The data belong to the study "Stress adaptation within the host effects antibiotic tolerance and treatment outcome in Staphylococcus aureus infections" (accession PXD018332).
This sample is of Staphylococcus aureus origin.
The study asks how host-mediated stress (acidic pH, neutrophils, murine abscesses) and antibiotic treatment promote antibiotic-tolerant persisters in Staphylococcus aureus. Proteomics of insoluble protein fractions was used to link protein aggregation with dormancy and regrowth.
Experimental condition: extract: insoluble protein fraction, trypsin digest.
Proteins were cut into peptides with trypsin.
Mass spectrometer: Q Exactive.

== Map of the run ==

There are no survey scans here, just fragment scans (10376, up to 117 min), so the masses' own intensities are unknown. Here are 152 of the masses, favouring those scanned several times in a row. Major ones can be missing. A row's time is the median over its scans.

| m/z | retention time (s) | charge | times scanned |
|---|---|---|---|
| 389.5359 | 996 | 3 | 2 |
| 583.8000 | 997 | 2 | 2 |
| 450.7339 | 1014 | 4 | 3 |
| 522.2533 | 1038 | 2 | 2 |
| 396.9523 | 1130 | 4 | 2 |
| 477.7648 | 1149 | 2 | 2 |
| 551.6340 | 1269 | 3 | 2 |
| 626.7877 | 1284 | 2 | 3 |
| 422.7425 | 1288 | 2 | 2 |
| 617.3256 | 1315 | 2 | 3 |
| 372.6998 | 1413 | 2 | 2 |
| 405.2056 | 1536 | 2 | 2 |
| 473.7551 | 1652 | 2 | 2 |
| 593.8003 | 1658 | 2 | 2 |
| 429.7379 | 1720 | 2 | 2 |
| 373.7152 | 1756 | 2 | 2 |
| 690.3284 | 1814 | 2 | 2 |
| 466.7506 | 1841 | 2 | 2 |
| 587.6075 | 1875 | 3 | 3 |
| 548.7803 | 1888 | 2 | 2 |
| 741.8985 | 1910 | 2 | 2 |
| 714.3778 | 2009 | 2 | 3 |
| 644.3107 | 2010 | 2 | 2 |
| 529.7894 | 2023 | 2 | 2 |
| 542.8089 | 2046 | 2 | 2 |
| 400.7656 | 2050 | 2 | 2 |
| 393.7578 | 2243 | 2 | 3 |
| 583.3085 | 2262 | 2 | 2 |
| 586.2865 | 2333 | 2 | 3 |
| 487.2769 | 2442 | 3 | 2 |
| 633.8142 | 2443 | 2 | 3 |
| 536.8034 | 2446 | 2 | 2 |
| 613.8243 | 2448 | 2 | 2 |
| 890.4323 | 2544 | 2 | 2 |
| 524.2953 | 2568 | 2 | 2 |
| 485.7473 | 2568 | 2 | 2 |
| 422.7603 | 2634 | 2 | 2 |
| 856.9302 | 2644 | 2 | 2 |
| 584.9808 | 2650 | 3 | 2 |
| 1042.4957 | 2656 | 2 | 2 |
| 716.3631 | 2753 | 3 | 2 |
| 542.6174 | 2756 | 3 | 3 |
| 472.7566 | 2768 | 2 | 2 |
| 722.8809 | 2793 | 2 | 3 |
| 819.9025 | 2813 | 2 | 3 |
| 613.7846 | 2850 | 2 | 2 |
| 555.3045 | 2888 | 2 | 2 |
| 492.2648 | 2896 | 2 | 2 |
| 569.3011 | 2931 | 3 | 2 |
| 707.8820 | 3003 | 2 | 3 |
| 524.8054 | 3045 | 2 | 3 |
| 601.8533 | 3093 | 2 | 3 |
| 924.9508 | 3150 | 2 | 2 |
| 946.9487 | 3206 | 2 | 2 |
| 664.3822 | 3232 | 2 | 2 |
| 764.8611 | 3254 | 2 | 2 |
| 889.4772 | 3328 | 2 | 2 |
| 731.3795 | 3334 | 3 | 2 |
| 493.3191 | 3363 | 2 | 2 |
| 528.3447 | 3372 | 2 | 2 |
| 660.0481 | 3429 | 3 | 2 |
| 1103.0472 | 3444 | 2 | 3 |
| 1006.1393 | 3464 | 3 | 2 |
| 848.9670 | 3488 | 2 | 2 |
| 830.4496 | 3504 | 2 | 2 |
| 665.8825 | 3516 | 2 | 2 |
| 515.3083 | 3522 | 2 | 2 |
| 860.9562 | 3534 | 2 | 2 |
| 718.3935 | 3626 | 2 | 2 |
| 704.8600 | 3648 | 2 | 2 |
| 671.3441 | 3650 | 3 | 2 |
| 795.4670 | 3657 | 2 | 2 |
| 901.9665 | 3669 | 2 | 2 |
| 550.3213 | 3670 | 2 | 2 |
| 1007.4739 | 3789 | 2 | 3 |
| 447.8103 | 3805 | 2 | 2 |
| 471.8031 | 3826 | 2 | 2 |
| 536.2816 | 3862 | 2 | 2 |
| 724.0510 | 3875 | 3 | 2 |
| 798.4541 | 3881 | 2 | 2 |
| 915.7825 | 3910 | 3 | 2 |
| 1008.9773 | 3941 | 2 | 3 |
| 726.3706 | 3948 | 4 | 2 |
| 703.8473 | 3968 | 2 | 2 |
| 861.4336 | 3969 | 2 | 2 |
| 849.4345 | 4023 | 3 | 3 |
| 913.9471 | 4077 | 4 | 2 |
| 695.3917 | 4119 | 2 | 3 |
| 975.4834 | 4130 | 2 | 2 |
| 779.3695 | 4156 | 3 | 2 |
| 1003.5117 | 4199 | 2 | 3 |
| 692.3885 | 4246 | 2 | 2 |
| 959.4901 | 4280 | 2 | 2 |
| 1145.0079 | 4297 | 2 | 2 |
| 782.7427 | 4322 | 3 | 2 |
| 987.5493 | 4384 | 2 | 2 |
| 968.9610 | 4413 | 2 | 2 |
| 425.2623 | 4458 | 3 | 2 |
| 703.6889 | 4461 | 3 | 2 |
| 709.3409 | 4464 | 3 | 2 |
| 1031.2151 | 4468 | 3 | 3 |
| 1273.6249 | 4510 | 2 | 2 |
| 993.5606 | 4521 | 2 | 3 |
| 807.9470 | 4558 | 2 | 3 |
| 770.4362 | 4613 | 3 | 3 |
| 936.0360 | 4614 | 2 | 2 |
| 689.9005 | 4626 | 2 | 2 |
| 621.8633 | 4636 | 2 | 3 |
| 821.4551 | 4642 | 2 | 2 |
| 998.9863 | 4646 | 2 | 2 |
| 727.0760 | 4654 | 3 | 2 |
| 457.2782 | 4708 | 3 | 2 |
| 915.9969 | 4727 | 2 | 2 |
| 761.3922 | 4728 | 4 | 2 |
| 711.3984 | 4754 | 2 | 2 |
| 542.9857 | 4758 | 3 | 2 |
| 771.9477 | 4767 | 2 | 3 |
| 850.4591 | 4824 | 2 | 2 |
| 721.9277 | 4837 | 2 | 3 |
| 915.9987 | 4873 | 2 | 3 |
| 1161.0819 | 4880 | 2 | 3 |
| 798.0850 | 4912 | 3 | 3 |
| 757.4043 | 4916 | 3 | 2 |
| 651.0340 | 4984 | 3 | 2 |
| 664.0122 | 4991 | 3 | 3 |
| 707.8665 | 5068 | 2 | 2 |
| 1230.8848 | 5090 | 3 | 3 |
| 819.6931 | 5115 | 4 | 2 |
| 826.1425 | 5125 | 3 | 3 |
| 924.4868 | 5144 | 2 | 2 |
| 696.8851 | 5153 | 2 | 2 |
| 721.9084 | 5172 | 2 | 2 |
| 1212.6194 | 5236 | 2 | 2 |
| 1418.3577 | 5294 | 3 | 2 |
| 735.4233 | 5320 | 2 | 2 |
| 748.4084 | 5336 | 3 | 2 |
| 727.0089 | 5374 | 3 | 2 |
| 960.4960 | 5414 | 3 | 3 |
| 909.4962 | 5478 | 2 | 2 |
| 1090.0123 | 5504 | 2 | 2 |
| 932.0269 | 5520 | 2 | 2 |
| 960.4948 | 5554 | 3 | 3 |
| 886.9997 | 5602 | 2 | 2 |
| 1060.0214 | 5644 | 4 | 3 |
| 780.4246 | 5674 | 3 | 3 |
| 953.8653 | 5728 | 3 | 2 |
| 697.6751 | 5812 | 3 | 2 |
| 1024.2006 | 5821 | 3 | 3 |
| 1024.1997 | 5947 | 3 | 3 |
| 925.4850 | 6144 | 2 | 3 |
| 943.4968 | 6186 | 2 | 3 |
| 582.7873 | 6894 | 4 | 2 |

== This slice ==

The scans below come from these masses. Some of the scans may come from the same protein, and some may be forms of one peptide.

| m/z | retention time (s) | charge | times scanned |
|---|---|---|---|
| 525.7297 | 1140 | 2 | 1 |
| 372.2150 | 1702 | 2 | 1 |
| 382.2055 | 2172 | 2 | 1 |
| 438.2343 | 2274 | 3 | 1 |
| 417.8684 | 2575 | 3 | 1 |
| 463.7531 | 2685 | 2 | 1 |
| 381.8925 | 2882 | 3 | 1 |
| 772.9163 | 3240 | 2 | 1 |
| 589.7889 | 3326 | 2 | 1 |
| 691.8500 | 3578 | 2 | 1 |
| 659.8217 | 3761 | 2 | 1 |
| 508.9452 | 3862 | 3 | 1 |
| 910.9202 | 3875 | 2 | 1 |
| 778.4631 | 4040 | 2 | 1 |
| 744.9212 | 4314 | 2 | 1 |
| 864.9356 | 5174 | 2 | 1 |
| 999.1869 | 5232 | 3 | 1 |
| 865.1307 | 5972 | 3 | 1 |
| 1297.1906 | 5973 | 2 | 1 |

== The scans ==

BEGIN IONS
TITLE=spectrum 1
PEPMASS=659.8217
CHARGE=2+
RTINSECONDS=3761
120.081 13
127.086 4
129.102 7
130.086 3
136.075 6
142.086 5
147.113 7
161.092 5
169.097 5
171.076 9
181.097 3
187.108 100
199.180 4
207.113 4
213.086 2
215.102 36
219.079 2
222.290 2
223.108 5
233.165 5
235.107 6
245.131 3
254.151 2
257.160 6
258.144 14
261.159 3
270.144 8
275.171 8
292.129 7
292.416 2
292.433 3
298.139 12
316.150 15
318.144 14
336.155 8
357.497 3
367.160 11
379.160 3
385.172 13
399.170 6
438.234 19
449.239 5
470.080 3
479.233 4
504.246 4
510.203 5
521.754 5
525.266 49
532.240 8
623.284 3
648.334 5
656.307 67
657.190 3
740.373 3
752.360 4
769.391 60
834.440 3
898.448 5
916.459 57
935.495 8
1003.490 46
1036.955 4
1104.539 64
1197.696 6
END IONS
Peak labels:
147.113,y1
275.171,y2
438.234,y3
525.266,y4
656.307,y5
769.391,y6
916.459,y7
1003.490,y8
1104.539,y9
215.102,b2
316.150,b3
129.102,y1-H2O
130.086,y1-NH3
257.160,y2-H2O
258.144,y2-NH3
752.360,y6-NH3
898.448,y7-H2O
298.139,b3-H2O
385.172,b4-H2O
532.240,b5-H2O
187.108,a2
207.113,internal SF-CO
219.079,internal MS
233.165,internal FL-CO
235.107,internal SF
245.131,internal LM
261.159,internal FL
292.129,internal YQ
318.144,internal TSF-H2O
336.155,internal TSF
379.160,internal SYQ
449.239,internal TSFL
479.233,internal SFLM
510.203,internal MSYQ
120.081,F immonium
136.075,Y immonium
Match: DVTSFLMSYQK
Estimated probability: 0.99
Source protein: Phosphatidylglycerol lysyltransferase (mprF, Q9AIV3)

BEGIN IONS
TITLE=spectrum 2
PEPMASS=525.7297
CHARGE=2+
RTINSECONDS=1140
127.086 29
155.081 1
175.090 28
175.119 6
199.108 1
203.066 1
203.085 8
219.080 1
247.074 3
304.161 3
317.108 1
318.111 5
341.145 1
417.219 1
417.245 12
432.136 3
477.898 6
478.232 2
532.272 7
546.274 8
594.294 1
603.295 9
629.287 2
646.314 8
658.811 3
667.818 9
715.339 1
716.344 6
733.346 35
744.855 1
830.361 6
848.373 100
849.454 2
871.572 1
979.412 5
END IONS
Peak labels:
175.119,y1
304.161,y2
417.245,y3
532.272,y4
646.314,y5
733.346,y6
848.373,y7
979.412,y8
203.085,b2
318.111,b3
629.287,y5-NH3
715.339,y6-H2O
830.361,y7-H2O
175.090,a2
203.066,internal DS
219.080,internal MD-CO
247.074,internal MD
317.108,internal DSN
432.136,internal DSND
Match: AMDSNDIER
Estimated probability: 0.50
Also possible: AMDSNDLER (0.50)
Source protein: Large ribosomal subunit assembly factor BipA (typA, A0A6A9GV69)

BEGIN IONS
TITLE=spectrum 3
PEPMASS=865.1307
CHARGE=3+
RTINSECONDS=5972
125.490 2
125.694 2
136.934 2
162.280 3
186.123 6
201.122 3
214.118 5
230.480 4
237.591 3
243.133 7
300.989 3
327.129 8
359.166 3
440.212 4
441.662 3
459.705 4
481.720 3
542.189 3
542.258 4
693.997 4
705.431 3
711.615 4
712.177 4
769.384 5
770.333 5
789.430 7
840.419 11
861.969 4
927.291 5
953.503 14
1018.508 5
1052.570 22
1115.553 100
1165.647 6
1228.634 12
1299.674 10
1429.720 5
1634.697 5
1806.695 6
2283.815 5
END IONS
Peak labels:
789.430,y7
1018.508,y9
1115.553,y10
1228.634,y11
1299.674,y12
214.118,b2
542.258,b5
769.384,b8
840.419,b9
953.503,b10
1052.570,b11
1165.647,b12
186.123,a2
201.122,internal IS
243.133,internal LE
327.129,internal PND
440.212,internal IPND
Match: NVEQAGAVALVLEAIPNDLAEEISK
Estimated probability: 0.99
Source protein: 3-methyl-2-oxobutanoate hydroxymethyltransferase (panB, P65656)

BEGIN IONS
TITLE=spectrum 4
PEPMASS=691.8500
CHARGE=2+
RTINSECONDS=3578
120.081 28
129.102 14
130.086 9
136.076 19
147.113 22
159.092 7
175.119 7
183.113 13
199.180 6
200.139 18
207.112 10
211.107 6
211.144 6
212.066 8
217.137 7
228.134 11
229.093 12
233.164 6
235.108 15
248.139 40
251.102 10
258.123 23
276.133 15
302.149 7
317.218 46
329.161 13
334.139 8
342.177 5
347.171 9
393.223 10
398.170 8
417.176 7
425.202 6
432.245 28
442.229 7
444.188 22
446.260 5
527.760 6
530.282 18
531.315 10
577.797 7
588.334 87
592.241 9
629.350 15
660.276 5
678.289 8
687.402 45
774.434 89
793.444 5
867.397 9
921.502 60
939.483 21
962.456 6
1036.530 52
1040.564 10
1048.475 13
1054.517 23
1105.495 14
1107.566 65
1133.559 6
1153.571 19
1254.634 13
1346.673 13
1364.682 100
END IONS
Peak labels:
147.113,y1
317.218,y3
432.245,y4
531.315,y5
588.334,y6
687.402,y7
774.434,y8
921.502,y9
1036.530,y10
1107.566,y11
1254.634,y12
276.133,b2
347.171,b3
129.102,y1-H2O
130.086,y1-NH3
258.123,b2-H2O
329.161,b3-H2O
444.188,b4-H2O
592.241,b5-NH3
678.289,b6-H2O
1048.475,b10-H2O
1105.495,b11-H2O
248.139,a2
207.112,internal FS-CO
235.108,internal FS
334.139,internal FAD
120.081,F immonium
Match: QFADFSVGVDGLK
Estimated probability: 0.99
Source protein: 3-methyl-2-oxobutanoate hydroxymethyltransferase (panB, P65656)

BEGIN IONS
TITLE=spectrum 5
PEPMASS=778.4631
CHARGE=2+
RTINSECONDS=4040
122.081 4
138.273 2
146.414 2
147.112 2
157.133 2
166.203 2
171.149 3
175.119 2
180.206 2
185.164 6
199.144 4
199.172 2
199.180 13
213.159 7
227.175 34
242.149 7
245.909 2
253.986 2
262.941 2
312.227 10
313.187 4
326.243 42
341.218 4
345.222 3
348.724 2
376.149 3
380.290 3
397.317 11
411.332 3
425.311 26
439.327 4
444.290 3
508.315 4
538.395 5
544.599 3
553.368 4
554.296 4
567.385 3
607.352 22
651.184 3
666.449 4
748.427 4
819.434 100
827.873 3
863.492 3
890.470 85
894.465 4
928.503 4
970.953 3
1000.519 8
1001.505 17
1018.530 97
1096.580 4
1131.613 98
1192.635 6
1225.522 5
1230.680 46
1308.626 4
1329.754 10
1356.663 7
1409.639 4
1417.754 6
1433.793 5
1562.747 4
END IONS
Peak labels:
175.119,y1
345.222,y3
444.290,y4
607.352,y5
819.434,y7
890.470,y8
1018.530,y9
1131.613,y10
1230.680,y11
1329.754,y12
227.175,b2
326.243,b3
425.311,b4
538.395,b5
666.449,b6
1000.519,y9-H2O
1001.505,y9-NH3
199.180,a2
397.317,a4
171.149,internal VV-CO
185.164,internal LV-CO
199.144,internal VV
213.159,internal LV
242.149,internal IQ
312.227,internal LVV
313.187,internal IQA
341.218,internal VIQ
376.149,internal PDY
Match: LLVVIQAPDYVVAR
Estimated probability: 0.99
Source protein: Probable inorganic carbon transporter subunit DabA (dabA, Q99WE9)

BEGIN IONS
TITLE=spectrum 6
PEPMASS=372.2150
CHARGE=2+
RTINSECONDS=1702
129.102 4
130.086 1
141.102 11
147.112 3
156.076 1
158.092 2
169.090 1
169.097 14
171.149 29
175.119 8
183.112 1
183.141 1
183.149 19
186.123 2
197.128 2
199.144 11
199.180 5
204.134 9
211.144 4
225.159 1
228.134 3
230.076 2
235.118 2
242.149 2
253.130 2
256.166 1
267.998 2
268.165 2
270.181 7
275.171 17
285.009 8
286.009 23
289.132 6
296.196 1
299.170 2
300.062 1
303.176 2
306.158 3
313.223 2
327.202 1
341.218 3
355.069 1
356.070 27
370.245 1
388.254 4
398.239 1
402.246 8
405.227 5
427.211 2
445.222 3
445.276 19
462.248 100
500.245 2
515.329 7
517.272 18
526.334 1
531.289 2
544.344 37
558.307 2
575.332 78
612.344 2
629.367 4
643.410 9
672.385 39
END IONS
Peak labels:
175.119,y1
306.158,y2
405.227,y3
462.248,y4
575.332,y5
672.385,y6
169.097,b2
158.092,y1-NH3
289.132,y2-NH3
445.222,y4-NH3
558.307,y5-NH3
141.102,a2
183.149,internal PI-CO
211.144,internal PI
268.165,internal PIG
270.181,internal IGV
Match: APIGVMR
Estimated probability: 0.99
Source protein: Phosphatidylglycerol lysyltransferase (mprF, Q9AIV3)
Likely co-fragmented peptide: VVVGIAGK, charge 2, m/z 371.74; its peaks: y1 147.112, b2 199.144, y2 204.134, y3 275.171, y4 388.254, y5 445.276, y6 544.344, y7 643.410

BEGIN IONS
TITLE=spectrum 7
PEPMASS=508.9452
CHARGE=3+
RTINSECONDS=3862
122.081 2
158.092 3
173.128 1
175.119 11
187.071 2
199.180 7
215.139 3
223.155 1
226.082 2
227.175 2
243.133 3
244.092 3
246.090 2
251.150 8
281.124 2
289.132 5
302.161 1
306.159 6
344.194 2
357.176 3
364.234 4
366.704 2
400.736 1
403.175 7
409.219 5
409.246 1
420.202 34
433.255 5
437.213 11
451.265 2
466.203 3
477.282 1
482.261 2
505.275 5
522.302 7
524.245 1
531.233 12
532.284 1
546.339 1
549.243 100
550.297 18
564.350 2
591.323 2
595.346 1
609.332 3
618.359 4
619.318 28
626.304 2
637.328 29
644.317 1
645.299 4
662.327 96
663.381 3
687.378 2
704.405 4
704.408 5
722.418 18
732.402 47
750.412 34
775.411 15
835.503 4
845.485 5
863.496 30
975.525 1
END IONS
Peak labels:
175.119,y1
306.159,y2
420.202,y3
549.243,y4
662.327,y5
775.411,y6
975.525,y8
187.071,b2
437.213,b4
550.297,b5
637.328,b6
750.412,b7
863.496,b8
158.092,y1-NH3
289.132,y2-NH3
403.175,y3-NH3
531.233,y4-H2O
644.317,y5-H2O
645.299,y5-NH3
532.284,b5-H2O
619.318,b6-H2O
732.402,b7-H2O
366.704,b7-H2O²⁺
845.485,b8-H2O
409.219,a4
522.302,a5
609.332,a6
722.418,a7
835.503,a8
199.180,internal IL-CO
215.139,internal EL-CO
223.155,internal LH-CO
226.082,internal EN-H2O
227.175,internal IL
243.133,internal EL
244.092,internal EN
246.090,internal NM
251.150,internal LH
357.176,internal IEN
364.234,internal LHL
451.265,internal LHLS
Match: GELHLSILIENMR
Estimated probability: 0.99
Source protein: Large ribosomal subunit assembly factor BipA (typA, A0A6A9GV69)

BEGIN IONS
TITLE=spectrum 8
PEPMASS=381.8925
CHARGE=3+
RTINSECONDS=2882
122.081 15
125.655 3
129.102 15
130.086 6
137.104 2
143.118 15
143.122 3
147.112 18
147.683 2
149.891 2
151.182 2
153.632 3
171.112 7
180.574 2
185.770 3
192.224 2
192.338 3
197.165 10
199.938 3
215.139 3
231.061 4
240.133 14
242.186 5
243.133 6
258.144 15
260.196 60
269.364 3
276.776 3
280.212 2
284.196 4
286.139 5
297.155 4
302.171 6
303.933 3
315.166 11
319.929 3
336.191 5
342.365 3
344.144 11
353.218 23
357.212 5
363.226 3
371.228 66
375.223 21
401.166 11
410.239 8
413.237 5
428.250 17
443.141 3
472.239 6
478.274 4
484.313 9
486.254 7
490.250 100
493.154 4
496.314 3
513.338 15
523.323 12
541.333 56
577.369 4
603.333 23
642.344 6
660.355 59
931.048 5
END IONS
Peak labels:
147.112,y1
260.196,y2
375.223,y3
490.250,y4
603.333,y5
302.171,y5²⁺
660.355,y6
258.144,b2
371.228,b3
484.313,b4
541.333,b5
129.102,y1-H2O
130.086,y1-NH3
242.186,y2-H2O
357.212,y3-H2O
472.239,y4-H2O
642.344,y6-H2O
240.133,b2-H2O
353.218,b3-H2O
523.323,b5-H2O
513.338,a5
143.118,internal LG-CO
171.112,internal LG
215.139,internal EL-CO
231.061,internal DD
243.133,internal EL
284.196,internal LLG
286.139,internal GLD
344.144,internal LDD
401.166,internal GLDD
413.237,internal ELLG
Match: KELLGLDDLK
Estimated probability: 0.99
Source protein: Oligopeptidase F (SAV1000, A0A0H3JQU5)

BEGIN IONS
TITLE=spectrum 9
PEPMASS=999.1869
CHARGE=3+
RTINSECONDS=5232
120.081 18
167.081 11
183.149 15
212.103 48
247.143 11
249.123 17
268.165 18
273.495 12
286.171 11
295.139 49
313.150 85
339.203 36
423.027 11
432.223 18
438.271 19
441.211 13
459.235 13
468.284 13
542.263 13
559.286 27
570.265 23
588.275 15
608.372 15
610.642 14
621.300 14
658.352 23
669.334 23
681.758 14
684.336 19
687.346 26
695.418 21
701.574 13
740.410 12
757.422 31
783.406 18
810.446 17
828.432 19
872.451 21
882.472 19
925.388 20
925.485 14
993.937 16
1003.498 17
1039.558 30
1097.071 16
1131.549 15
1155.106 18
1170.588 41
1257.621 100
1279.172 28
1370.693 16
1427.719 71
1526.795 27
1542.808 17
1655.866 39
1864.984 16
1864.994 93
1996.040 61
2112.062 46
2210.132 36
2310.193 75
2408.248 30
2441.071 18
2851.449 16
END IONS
Peak labels:
468.284,y4
695.418,y6
810.446,y7
1039.558,y9
1170.588,y10
1257.621,y11
1370.693,y12
1427.719,y13
1526.795,y14
1864.994,y18
1996.040,y19
2210.132,y21
1155.106,y22²⁺
2408.248,y23
441.211,b5
588.275,b6
687.346,b7
1131.549,b11
570.265,b6-H2O
669.334,b7-H2O
212.103,internal PN
247.143,internal FV
249.123,internal TF
268.165,internal PIG
295.139,internal PNT-H2O
313.150,internal PNT
339.203,internal PIGA
438.271,internal PIGAV
559.286,internal PNTFV
658.352,internal PNTFVV
120.081,F immonium
Match: GAPNTFVVVDMPIGAVGISMTQDLNHALK
Estimated probability: 0.99
Source protein: 3-methyl-2-oxobutanoate hydroxymethyltransferase (panB, P65656)

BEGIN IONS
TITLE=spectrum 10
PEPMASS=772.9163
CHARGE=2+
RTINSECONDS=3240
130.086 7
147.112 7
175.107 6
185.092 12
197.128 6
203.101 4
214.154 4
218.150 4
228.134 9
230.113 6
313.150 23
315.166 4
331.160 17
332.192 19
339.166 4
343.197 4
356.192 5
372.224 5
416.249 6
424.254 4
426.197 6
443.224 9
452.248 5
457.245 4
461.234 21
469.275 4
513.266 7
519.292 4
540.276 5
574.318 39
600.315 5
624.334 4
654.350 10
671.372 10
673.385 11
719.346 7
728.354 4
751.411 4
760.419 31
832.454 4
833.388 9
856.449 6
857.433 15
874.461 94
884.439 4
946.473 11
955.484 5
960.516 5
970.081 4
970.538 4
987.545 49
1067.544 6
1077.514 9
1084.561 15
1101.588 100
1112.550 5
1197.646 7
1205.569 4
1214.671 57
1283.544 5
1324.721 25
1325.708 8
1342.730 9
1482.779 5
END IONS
Peak labels:
147.112,y1
218.150,y2
332.192,y3
461.234,y4
574.318,y5
673.385,y6
760.419,y7
874.461,y8
987.545,y9
1101.588,y10
1214.671,y11
1342.730,y12
203.101,b2
331.160,b3
671.372,b6
130.086,y1-NH3
315.166,y3-NH3
443.224,y4-H2O
856.449,y8-H2O
857.433,y8-NH3
1084.561,y10-NH3
1197.646,y11-NH3
1324.721,y12-H2O
1325.708,y12-NH3
185.092,b2-H2O
313.150,b3-H2O
540.276,b5-H2O
654.350,b6-NH3
175.107,a2
228.134,internal LN
230.113,internal TQ
343.197,internal TQL
356.192,internal QLN
469.275,internal QLNI
Match: TTQLNINSVIENAK
Estimated probability: 0.99
Source protein: Probable inorganic carbon transporter subunit DabA (dabA, Q99WE9)

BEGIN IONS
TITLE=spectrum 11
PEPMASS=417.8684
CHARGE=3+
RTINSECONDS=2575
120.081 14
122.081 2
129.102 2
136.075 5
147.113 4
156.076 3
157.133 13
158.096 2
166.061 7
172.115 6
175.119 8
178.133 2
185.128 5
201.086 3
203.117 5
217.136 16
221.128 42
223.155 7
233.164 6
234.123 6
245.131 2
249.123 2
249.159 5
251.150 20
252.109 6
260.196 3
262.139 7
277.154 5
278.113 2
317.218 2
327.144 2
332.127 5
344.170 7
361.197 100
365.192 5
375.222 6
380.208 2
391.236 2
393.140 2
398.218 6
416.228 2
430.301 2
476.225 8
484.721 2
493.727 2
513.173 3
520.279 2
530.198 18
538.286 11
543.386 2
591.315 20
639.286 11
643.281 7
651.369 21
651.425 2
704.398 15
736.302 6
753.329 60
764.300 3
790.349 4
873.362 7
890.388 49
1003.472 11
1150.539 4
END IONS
Peak labels:
175.119,y1
361.197,y2
476.225,y3
639.286,y4
753.329,y5
890.388,y6
1003.472,y7
1150.539,y8
249.123,b2
344.170,y2-NH3
736.302,y5-NH3
873.362,y6-NH3
493.727,y7-NH3²⁺
221.128,a2
223.155,internal LH-CO
251.150,internal LH
252.109,internal HN
278.113,internal NY
365.192,internal LHN
393.140,internal NYD
398.218,internal FLH
530.198,internal HNYD
120.081,F immonium
136.075,Y immonium
Match: TFLHNYDWR
Estimated probability: 0.99
Source protein: Probable inorganic carbon transporter subunit DabA (dabA, Q99WE9)

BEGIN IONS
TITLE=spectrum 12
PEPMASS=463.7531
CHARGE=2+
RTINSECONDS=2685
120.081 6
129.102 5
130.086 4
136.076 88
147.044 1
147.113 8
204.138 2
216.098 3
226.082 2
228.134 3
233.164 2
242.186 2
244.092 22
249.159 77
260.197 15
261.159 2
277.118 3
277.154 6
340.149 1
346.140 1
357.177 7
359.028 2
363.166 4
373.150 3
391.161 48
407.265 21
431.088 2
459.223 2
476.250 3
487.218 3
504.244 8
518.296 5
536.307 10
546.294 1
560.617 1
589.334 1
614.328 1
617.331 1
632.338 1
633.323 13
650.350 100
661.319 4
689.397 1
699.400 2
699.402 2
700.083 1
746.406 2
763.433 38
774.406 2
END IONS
Peak labels:
147.113,y1
260.197,y2
407.265,y3
536.307,y4
650.350,y5
763.433,y6
277.154,b2
129.102,y1-H2O
130.086,y1-NH3
242.186,y2-H2O
518.296,y4-H2O
632.338,y5-H2O
633.323,y5-NH3
746.406,y6-NH3
249.159,a2
216.098,internal NE-CO
226.082,internal NE-H2O
228.134,internal IN
233.164,internal FL-CO
244.092,internal NE
261.159,internal FL
277.118,internal EF
357.177,internal INE
373.150,internal NEF-H2O
391.161,internal NEF
504.244,internal INEF
120.081,F immonium
136.076,Y immonium
Match: YINEFLK
Estimated probability: 0.95
Source protein: Oligopeptidase F (SAV1000, A0A0H3JQU5)

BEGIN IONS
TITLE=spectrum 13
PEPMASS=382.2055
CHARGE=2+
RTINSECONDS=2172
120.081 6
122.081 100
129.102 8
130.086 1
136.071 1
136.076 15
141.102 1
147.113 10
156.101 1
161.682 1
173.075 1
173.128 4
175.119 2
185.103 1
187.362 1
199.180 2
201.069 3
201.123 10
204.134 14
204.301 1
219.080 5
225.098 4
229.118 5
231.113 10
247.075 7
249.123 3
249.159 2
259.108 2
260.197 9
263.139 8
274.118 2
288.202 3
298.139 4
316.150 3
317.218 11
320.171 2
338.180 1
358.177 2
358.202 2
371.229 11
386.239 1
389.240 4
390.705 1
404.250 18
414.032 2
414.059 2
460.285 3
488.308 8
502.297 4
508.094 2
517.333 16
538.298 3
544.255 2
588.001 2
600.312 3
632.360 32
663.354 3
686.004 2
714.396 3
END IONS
Peak labels:
147.113,y1
204.134,y2
317.218,y3
404.250,y4
517.333,y5
632.360,y6
247.075,b2
129.102,y1-H2O
130.086,y1-NH3
386.239,y4-H2O
219.080,a2
298.139,internal DIS-H2O
316.150,internal DIS
371.229,internal ISLG
Match: MDISLGK
Estimated probability: 0.99
Source protein: Phosphatidylglycerol lysyltransferase (mprF, Q9AIV3)

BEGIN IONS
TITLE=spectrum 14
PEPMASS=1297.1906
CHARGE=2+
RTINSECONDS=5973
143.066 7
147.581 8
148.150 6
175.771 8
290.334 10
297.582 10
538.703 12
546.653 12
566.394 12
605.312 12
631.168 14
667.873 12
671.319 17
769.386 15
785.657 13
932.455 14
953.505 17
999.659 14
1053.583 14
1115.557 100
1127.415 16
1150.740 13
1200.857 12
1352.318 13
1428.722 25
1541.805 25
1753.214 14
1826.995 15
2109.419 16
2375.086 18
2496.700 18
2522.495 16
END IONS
The same neutral mass as scan 3, in a different charge state and at about the same time. Recurring here: scan 3's b8, b10 and y10.
Peak labels:
605.312,y5
1115.557,y10
1428.722,y13
1541.805,y14
769.386,b8
953.505,b10
Match: NVEQAGAVALVLEAIPNDLAEEISK
Estimated probability: 0.90
Source protein: 3-methyl-2-oxobutanoate hydroxymethyltransferase (panB, P65656)

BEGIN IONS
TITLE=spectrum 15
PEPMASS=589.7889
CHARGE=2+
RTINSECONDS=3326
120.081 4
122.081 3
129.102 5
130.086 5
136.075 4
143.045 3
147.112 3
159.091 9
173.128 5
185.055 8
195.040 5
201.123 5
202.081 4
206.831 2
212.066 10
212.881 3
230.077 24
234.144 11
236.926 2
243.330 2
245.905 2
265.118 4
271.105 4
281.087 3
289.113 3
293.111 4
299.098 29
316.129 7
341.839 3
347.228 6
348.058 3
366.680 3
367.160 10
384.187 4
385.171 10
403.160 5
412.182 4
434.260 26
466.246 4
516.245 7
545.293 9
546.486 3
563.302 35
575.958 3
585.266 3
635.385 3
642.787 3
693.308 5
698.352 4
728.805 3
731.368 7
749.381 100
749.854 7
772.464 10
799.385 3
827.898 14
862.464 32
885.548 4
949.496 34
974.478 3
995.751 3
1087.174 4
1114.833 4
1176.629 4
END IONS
Peak labels:
147.112,y1
234.144,y2
347.228,y3
434.260,y4
563.302,y5
749.381,y6
862.464,y7
949.496,y8
230.077,b2
129.102,y1-H2O
130.086,y1-NH3
545.293,y5-H2O
731.368,y6-H2O
366.680,y6-NH3²⁺
466.246,y8-H2O²⁺
212.066,b2-H2O
299.098,b3-H2O
412.182,b4-H2O
202.081,a2
289.113,a3
173.128,internal SL-CO
201.123,internal SL
316.129,internal WE
403.160,internal WES
516.245,internal SLWE
159.091,W immonium
Match: DNSLWESLSK
Estimated probability: 0.99
Source protein: Phosphatidylglycerol lysyltransferase (mprF, Q9AIV3)

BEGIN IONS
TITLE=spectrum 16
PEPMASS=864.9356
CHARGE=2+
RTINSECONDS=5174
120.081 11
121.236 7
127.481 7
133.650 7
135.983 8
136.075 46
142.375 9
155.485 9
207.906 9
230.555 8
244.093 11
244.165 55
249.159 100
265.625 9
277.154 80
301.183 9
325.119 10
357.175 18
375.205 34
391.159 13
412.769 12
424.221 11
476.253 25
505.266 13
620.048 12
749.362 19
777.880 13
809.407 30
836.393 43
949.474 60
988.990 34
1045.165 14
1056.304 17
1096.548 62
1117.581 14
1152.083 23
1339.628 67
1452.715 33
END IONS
Peak labels:
244.165,y2
375.205,y3
476.253,y4
749.362,y6
836.393,y7
949.474,y8
1096.548,y9
1339.628,y11
1452.715,y12
277.154,b2
505.266,b4
249.159,a2
244.093,internal DQ
357.175,internal IDQ
391.159,internal DQF
120.081,F immonium
136.075,Y immonium
Match: LYIDQFLSSWTMPK
Estimated probability: 0.99
Source protein: Probable inorganic carbon transporter subunit DabA (dabA, Q99WE9)

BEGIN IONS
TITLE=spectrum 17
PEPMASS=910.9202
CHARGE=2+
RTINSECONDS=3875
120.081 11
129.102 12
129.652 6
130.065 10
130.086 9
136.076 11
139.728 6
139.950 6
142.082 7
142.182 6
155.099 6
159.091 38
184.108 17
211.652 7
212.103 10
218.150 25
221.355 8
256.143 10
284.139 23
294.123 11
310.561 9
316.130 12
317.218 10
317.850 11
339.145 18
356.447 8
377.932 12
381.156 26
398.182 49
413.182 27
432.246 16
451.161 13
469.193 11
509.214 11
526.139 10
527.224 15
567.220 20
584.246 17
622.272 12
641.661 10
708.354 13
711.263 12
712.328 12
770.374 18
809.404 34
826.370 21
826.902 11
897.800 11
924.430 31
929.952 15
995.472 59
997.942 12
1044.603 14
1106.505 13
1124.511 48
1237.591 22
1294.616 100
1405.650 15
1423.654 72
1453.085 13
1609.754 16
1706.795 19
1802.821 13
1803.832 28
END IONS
Peak labels:
218.150,y2
317.218,y3
432.246,y4
708.354,y6
809.404,y7
924.430,y8
995.472,y9
1124.511,y10
1237.591,y11
1294.616,y12
1423.654,y13
712.328,y13²⁺
1706.795,y15
212.103,b2
398.182,b3
527.224,b4
584.246,b5
826.370,b7
129.102,y1-H2O
130.086,y1-NH3
1106.505,y10-H2O
1405.650,y13-H2O
381.156,b3-NH3
509.214,b4-H2O
567.220,b5-NH3
184.108,a2
256.143,internal PW-CO
284.139,internal PW
316.130,internal WE
413.182,internal PWE
120.081,F immonium
159.091,W immonium
Match: NPWEGLEADTFEDVAK
Estimated probability: 0.99
Source protein: Probable inorganic carbon transporter subunit DabA (dabA, Q99WE9)

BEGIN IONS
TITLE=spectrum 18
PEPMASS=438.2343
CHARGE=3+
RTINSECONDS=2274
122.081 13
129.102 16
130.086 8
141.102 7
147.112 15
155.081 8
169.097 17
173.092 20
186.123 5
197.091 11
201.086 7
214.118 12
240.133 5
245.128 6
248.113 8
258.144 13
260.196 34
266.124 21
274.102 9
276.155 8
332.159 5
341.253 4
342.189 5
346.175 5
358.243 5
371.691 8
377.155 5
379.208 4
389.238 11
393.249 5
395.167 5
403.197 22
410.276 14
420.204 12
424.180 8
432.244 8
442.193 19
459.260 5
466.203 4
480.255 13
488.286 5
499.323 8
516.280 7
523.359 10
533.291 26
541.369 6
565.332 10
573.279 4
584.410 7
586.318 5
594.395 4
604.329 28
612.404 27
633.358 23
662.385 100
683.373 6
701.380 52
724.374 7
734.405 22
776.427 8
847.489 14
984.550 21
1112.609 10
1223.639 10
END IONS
Peak labels:
147.112,y1
276.155,y2
389.238,y3
633.358,y5
734.405,y6
847.489,y7
984.550,y8
1112.609,y10
201.086,b2
466.203,b5
129.102,y1-H2O
130.086,y1-NH3
258.144,y2-H2O
1223.639,y11-H2O
173.092,a2
266.124,internal GAH
346.175,internal TPF
379.208,internal GAHI
395.167,internal EGAH
459.260,internal ITPF
Match: AEGAHITPFIEK
Estimated probability: 0.99
Source protein: 3-methyl-2-oxobutanoate hydroxymethyltransferase (panB, P65656)
Likely co-fragmented peptide: KVLISAPATGDLK, charge 3, m/z 438.27; its peaks: y2 260.196, b3 341.253, y4 432.244, y5 533.291, b5 541.369, y6 604.329, b6 612.404, y7 701.380

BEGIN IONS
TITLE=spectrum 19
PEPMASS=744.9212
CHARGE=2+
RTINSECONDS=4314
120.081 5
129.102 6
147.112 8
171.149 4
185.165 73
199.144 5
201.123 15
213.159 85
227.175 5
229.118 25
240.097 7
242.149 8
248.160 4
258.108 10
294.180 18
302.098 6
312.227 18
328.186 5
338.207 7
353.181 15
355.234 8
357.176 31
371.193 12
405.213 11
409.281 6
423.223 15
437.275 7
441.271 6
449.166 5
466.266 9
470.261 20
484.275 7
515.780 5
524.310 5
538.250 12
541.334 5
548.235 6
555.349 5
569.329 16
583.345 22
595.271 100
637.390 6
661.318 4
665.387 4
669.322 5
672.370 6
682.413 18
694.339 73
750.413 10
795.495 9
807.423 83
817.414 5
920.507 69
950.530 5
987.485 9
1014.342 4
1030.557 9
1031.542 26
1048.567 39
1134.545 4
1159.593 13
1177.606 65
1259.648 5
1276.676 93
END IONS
Peak labels:
147.112,y1
294.180,y2
423.223,y3
538.250,y4
595.271,y5
694.339,y6
807.423,y7
920.507,y8
1048.567,y9
1177.606,y10
1276.676,y11
213.159,b2
312.227,b3
441.271,b4
569.329,b5
682.413,b6
795.495,b7
129.102,y1-H2O
405.213,y3-H2O
1030.557,y9-H2O
1031.542,y9-NH3
515.780,y9-H2O²⁺
1159.593,y10-H2O
1259.648,y11-NH3
665.387,b6-NH3
185.165,a2
541.334,a5
171.149,internal VV-CO
199.144,internal VV
201.123,internal VE-CO
227.175,internal LL
229.118,internal VE
240.097,internal EQ-H2O
242.149,internal QL
258.108,internal EQ
302.098,internal GDE
328.186,internal VVE
353.181,internal EQL-H2O
355.234,internal QLL
357.176,internal VEQ
371.193,internal EQL
449.166,internal GDEF
470.261,internal VEQL
484.275,internal EQLL
120.081,F immonium
Match: LVVEQLLVGDEFK
Estimated probability: 0.99
Source protein: Probable inorganic carbon transporter subunit DabA (dabA, Q99WE9)

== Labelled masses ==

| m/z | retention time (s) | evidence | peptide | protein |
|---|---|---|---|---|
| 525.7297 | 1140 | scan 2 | AMDSNDIER (I or L uncertain) | typA |
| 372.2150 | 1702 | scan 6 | APIGVMR | mprF |
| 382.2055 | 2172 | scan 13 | MDISLGK | mprF |
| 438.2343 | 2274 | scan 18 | AEGAHITPFIEK | panB |
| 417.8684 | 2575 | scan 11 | TFLHNYDWR | dabA |
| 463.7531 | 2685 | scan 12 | YINEFLK | Oligopeptidase F (A0A0H3JQU5) |
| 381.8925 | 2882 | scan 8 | KELLGLDDLK | Oligopeptidase F (A0A0H3JQU5) |
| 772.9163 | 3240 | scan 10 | TTQLNINSVIENAK | dabA |
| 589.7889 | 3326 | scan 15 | DNSLWESLSK | mprF |
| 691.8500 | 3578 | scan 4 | QFADFSVGVDGLK | panB |
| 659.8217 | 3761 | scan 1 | DVTSFLMSYQK | mprF |
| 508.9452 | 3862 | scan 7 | GELHLSILIENMR | typA |
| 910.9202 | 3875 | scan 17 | NPWEGLEADTFEDVAK | dabA |
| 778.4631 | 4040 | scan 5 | LLVVIQAPDYVVAR | dabA |
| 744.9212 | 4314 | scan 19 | LVVEQLLVGDEFK | dabA |
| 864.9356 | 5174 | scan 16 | LYIDQFLSSWTMPK | dabA |
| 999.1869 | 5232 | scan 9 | GAPNTFVVVDMPIGAVGISMTQDLNHALK | panB |
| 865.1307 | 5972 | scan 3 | NVEQAGAVALVLEAIPNDLAEEISK | panB |
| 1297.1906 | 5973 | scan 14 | NVEQAGAVALVLEAIPNDLAEEISK | panB |

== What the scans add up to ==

- Scans 1, 6, 13 and 15: 4 peptides of Phosphatidylglycerol lysyltransferase (mprF, Q9AIV3). These scans cover residues 80-86, 317-327, 701-707 and 823-832 of its 840 residues.
- Scans 2 and 7: 2 peptides of Large ribosomal subunit assembly factor BipA (typA, A0A6A9GV69). These scans cover residues 45-53 and 365-377 of its 615 residues.
- Scans 3, 4, 9, 14 and 18: 4 peptides of 3-methyl-2-oxobutanoate hydroxymethyltransferase (panB, P65656). These scans cover residues 73-101, 113-124, 167-191 and 230-242 of its 272 residues.
- Scans 5, 10, 11, 16, 17 and 19: 6 peptides of Probable inorganic carbon transporter subunit DabA (dabA, Q99WE9). These scans cover residues 2-15, 31-46, 173-186, 278-290, 765-773 and 856-869 of its 901 residues.
- Scans 8 and 12: 2 peptides of Oligopeptidase F (SAV1000, A0A0H3JQU5). These scans cover residues 294-303 and 552-558 of its 602 residues.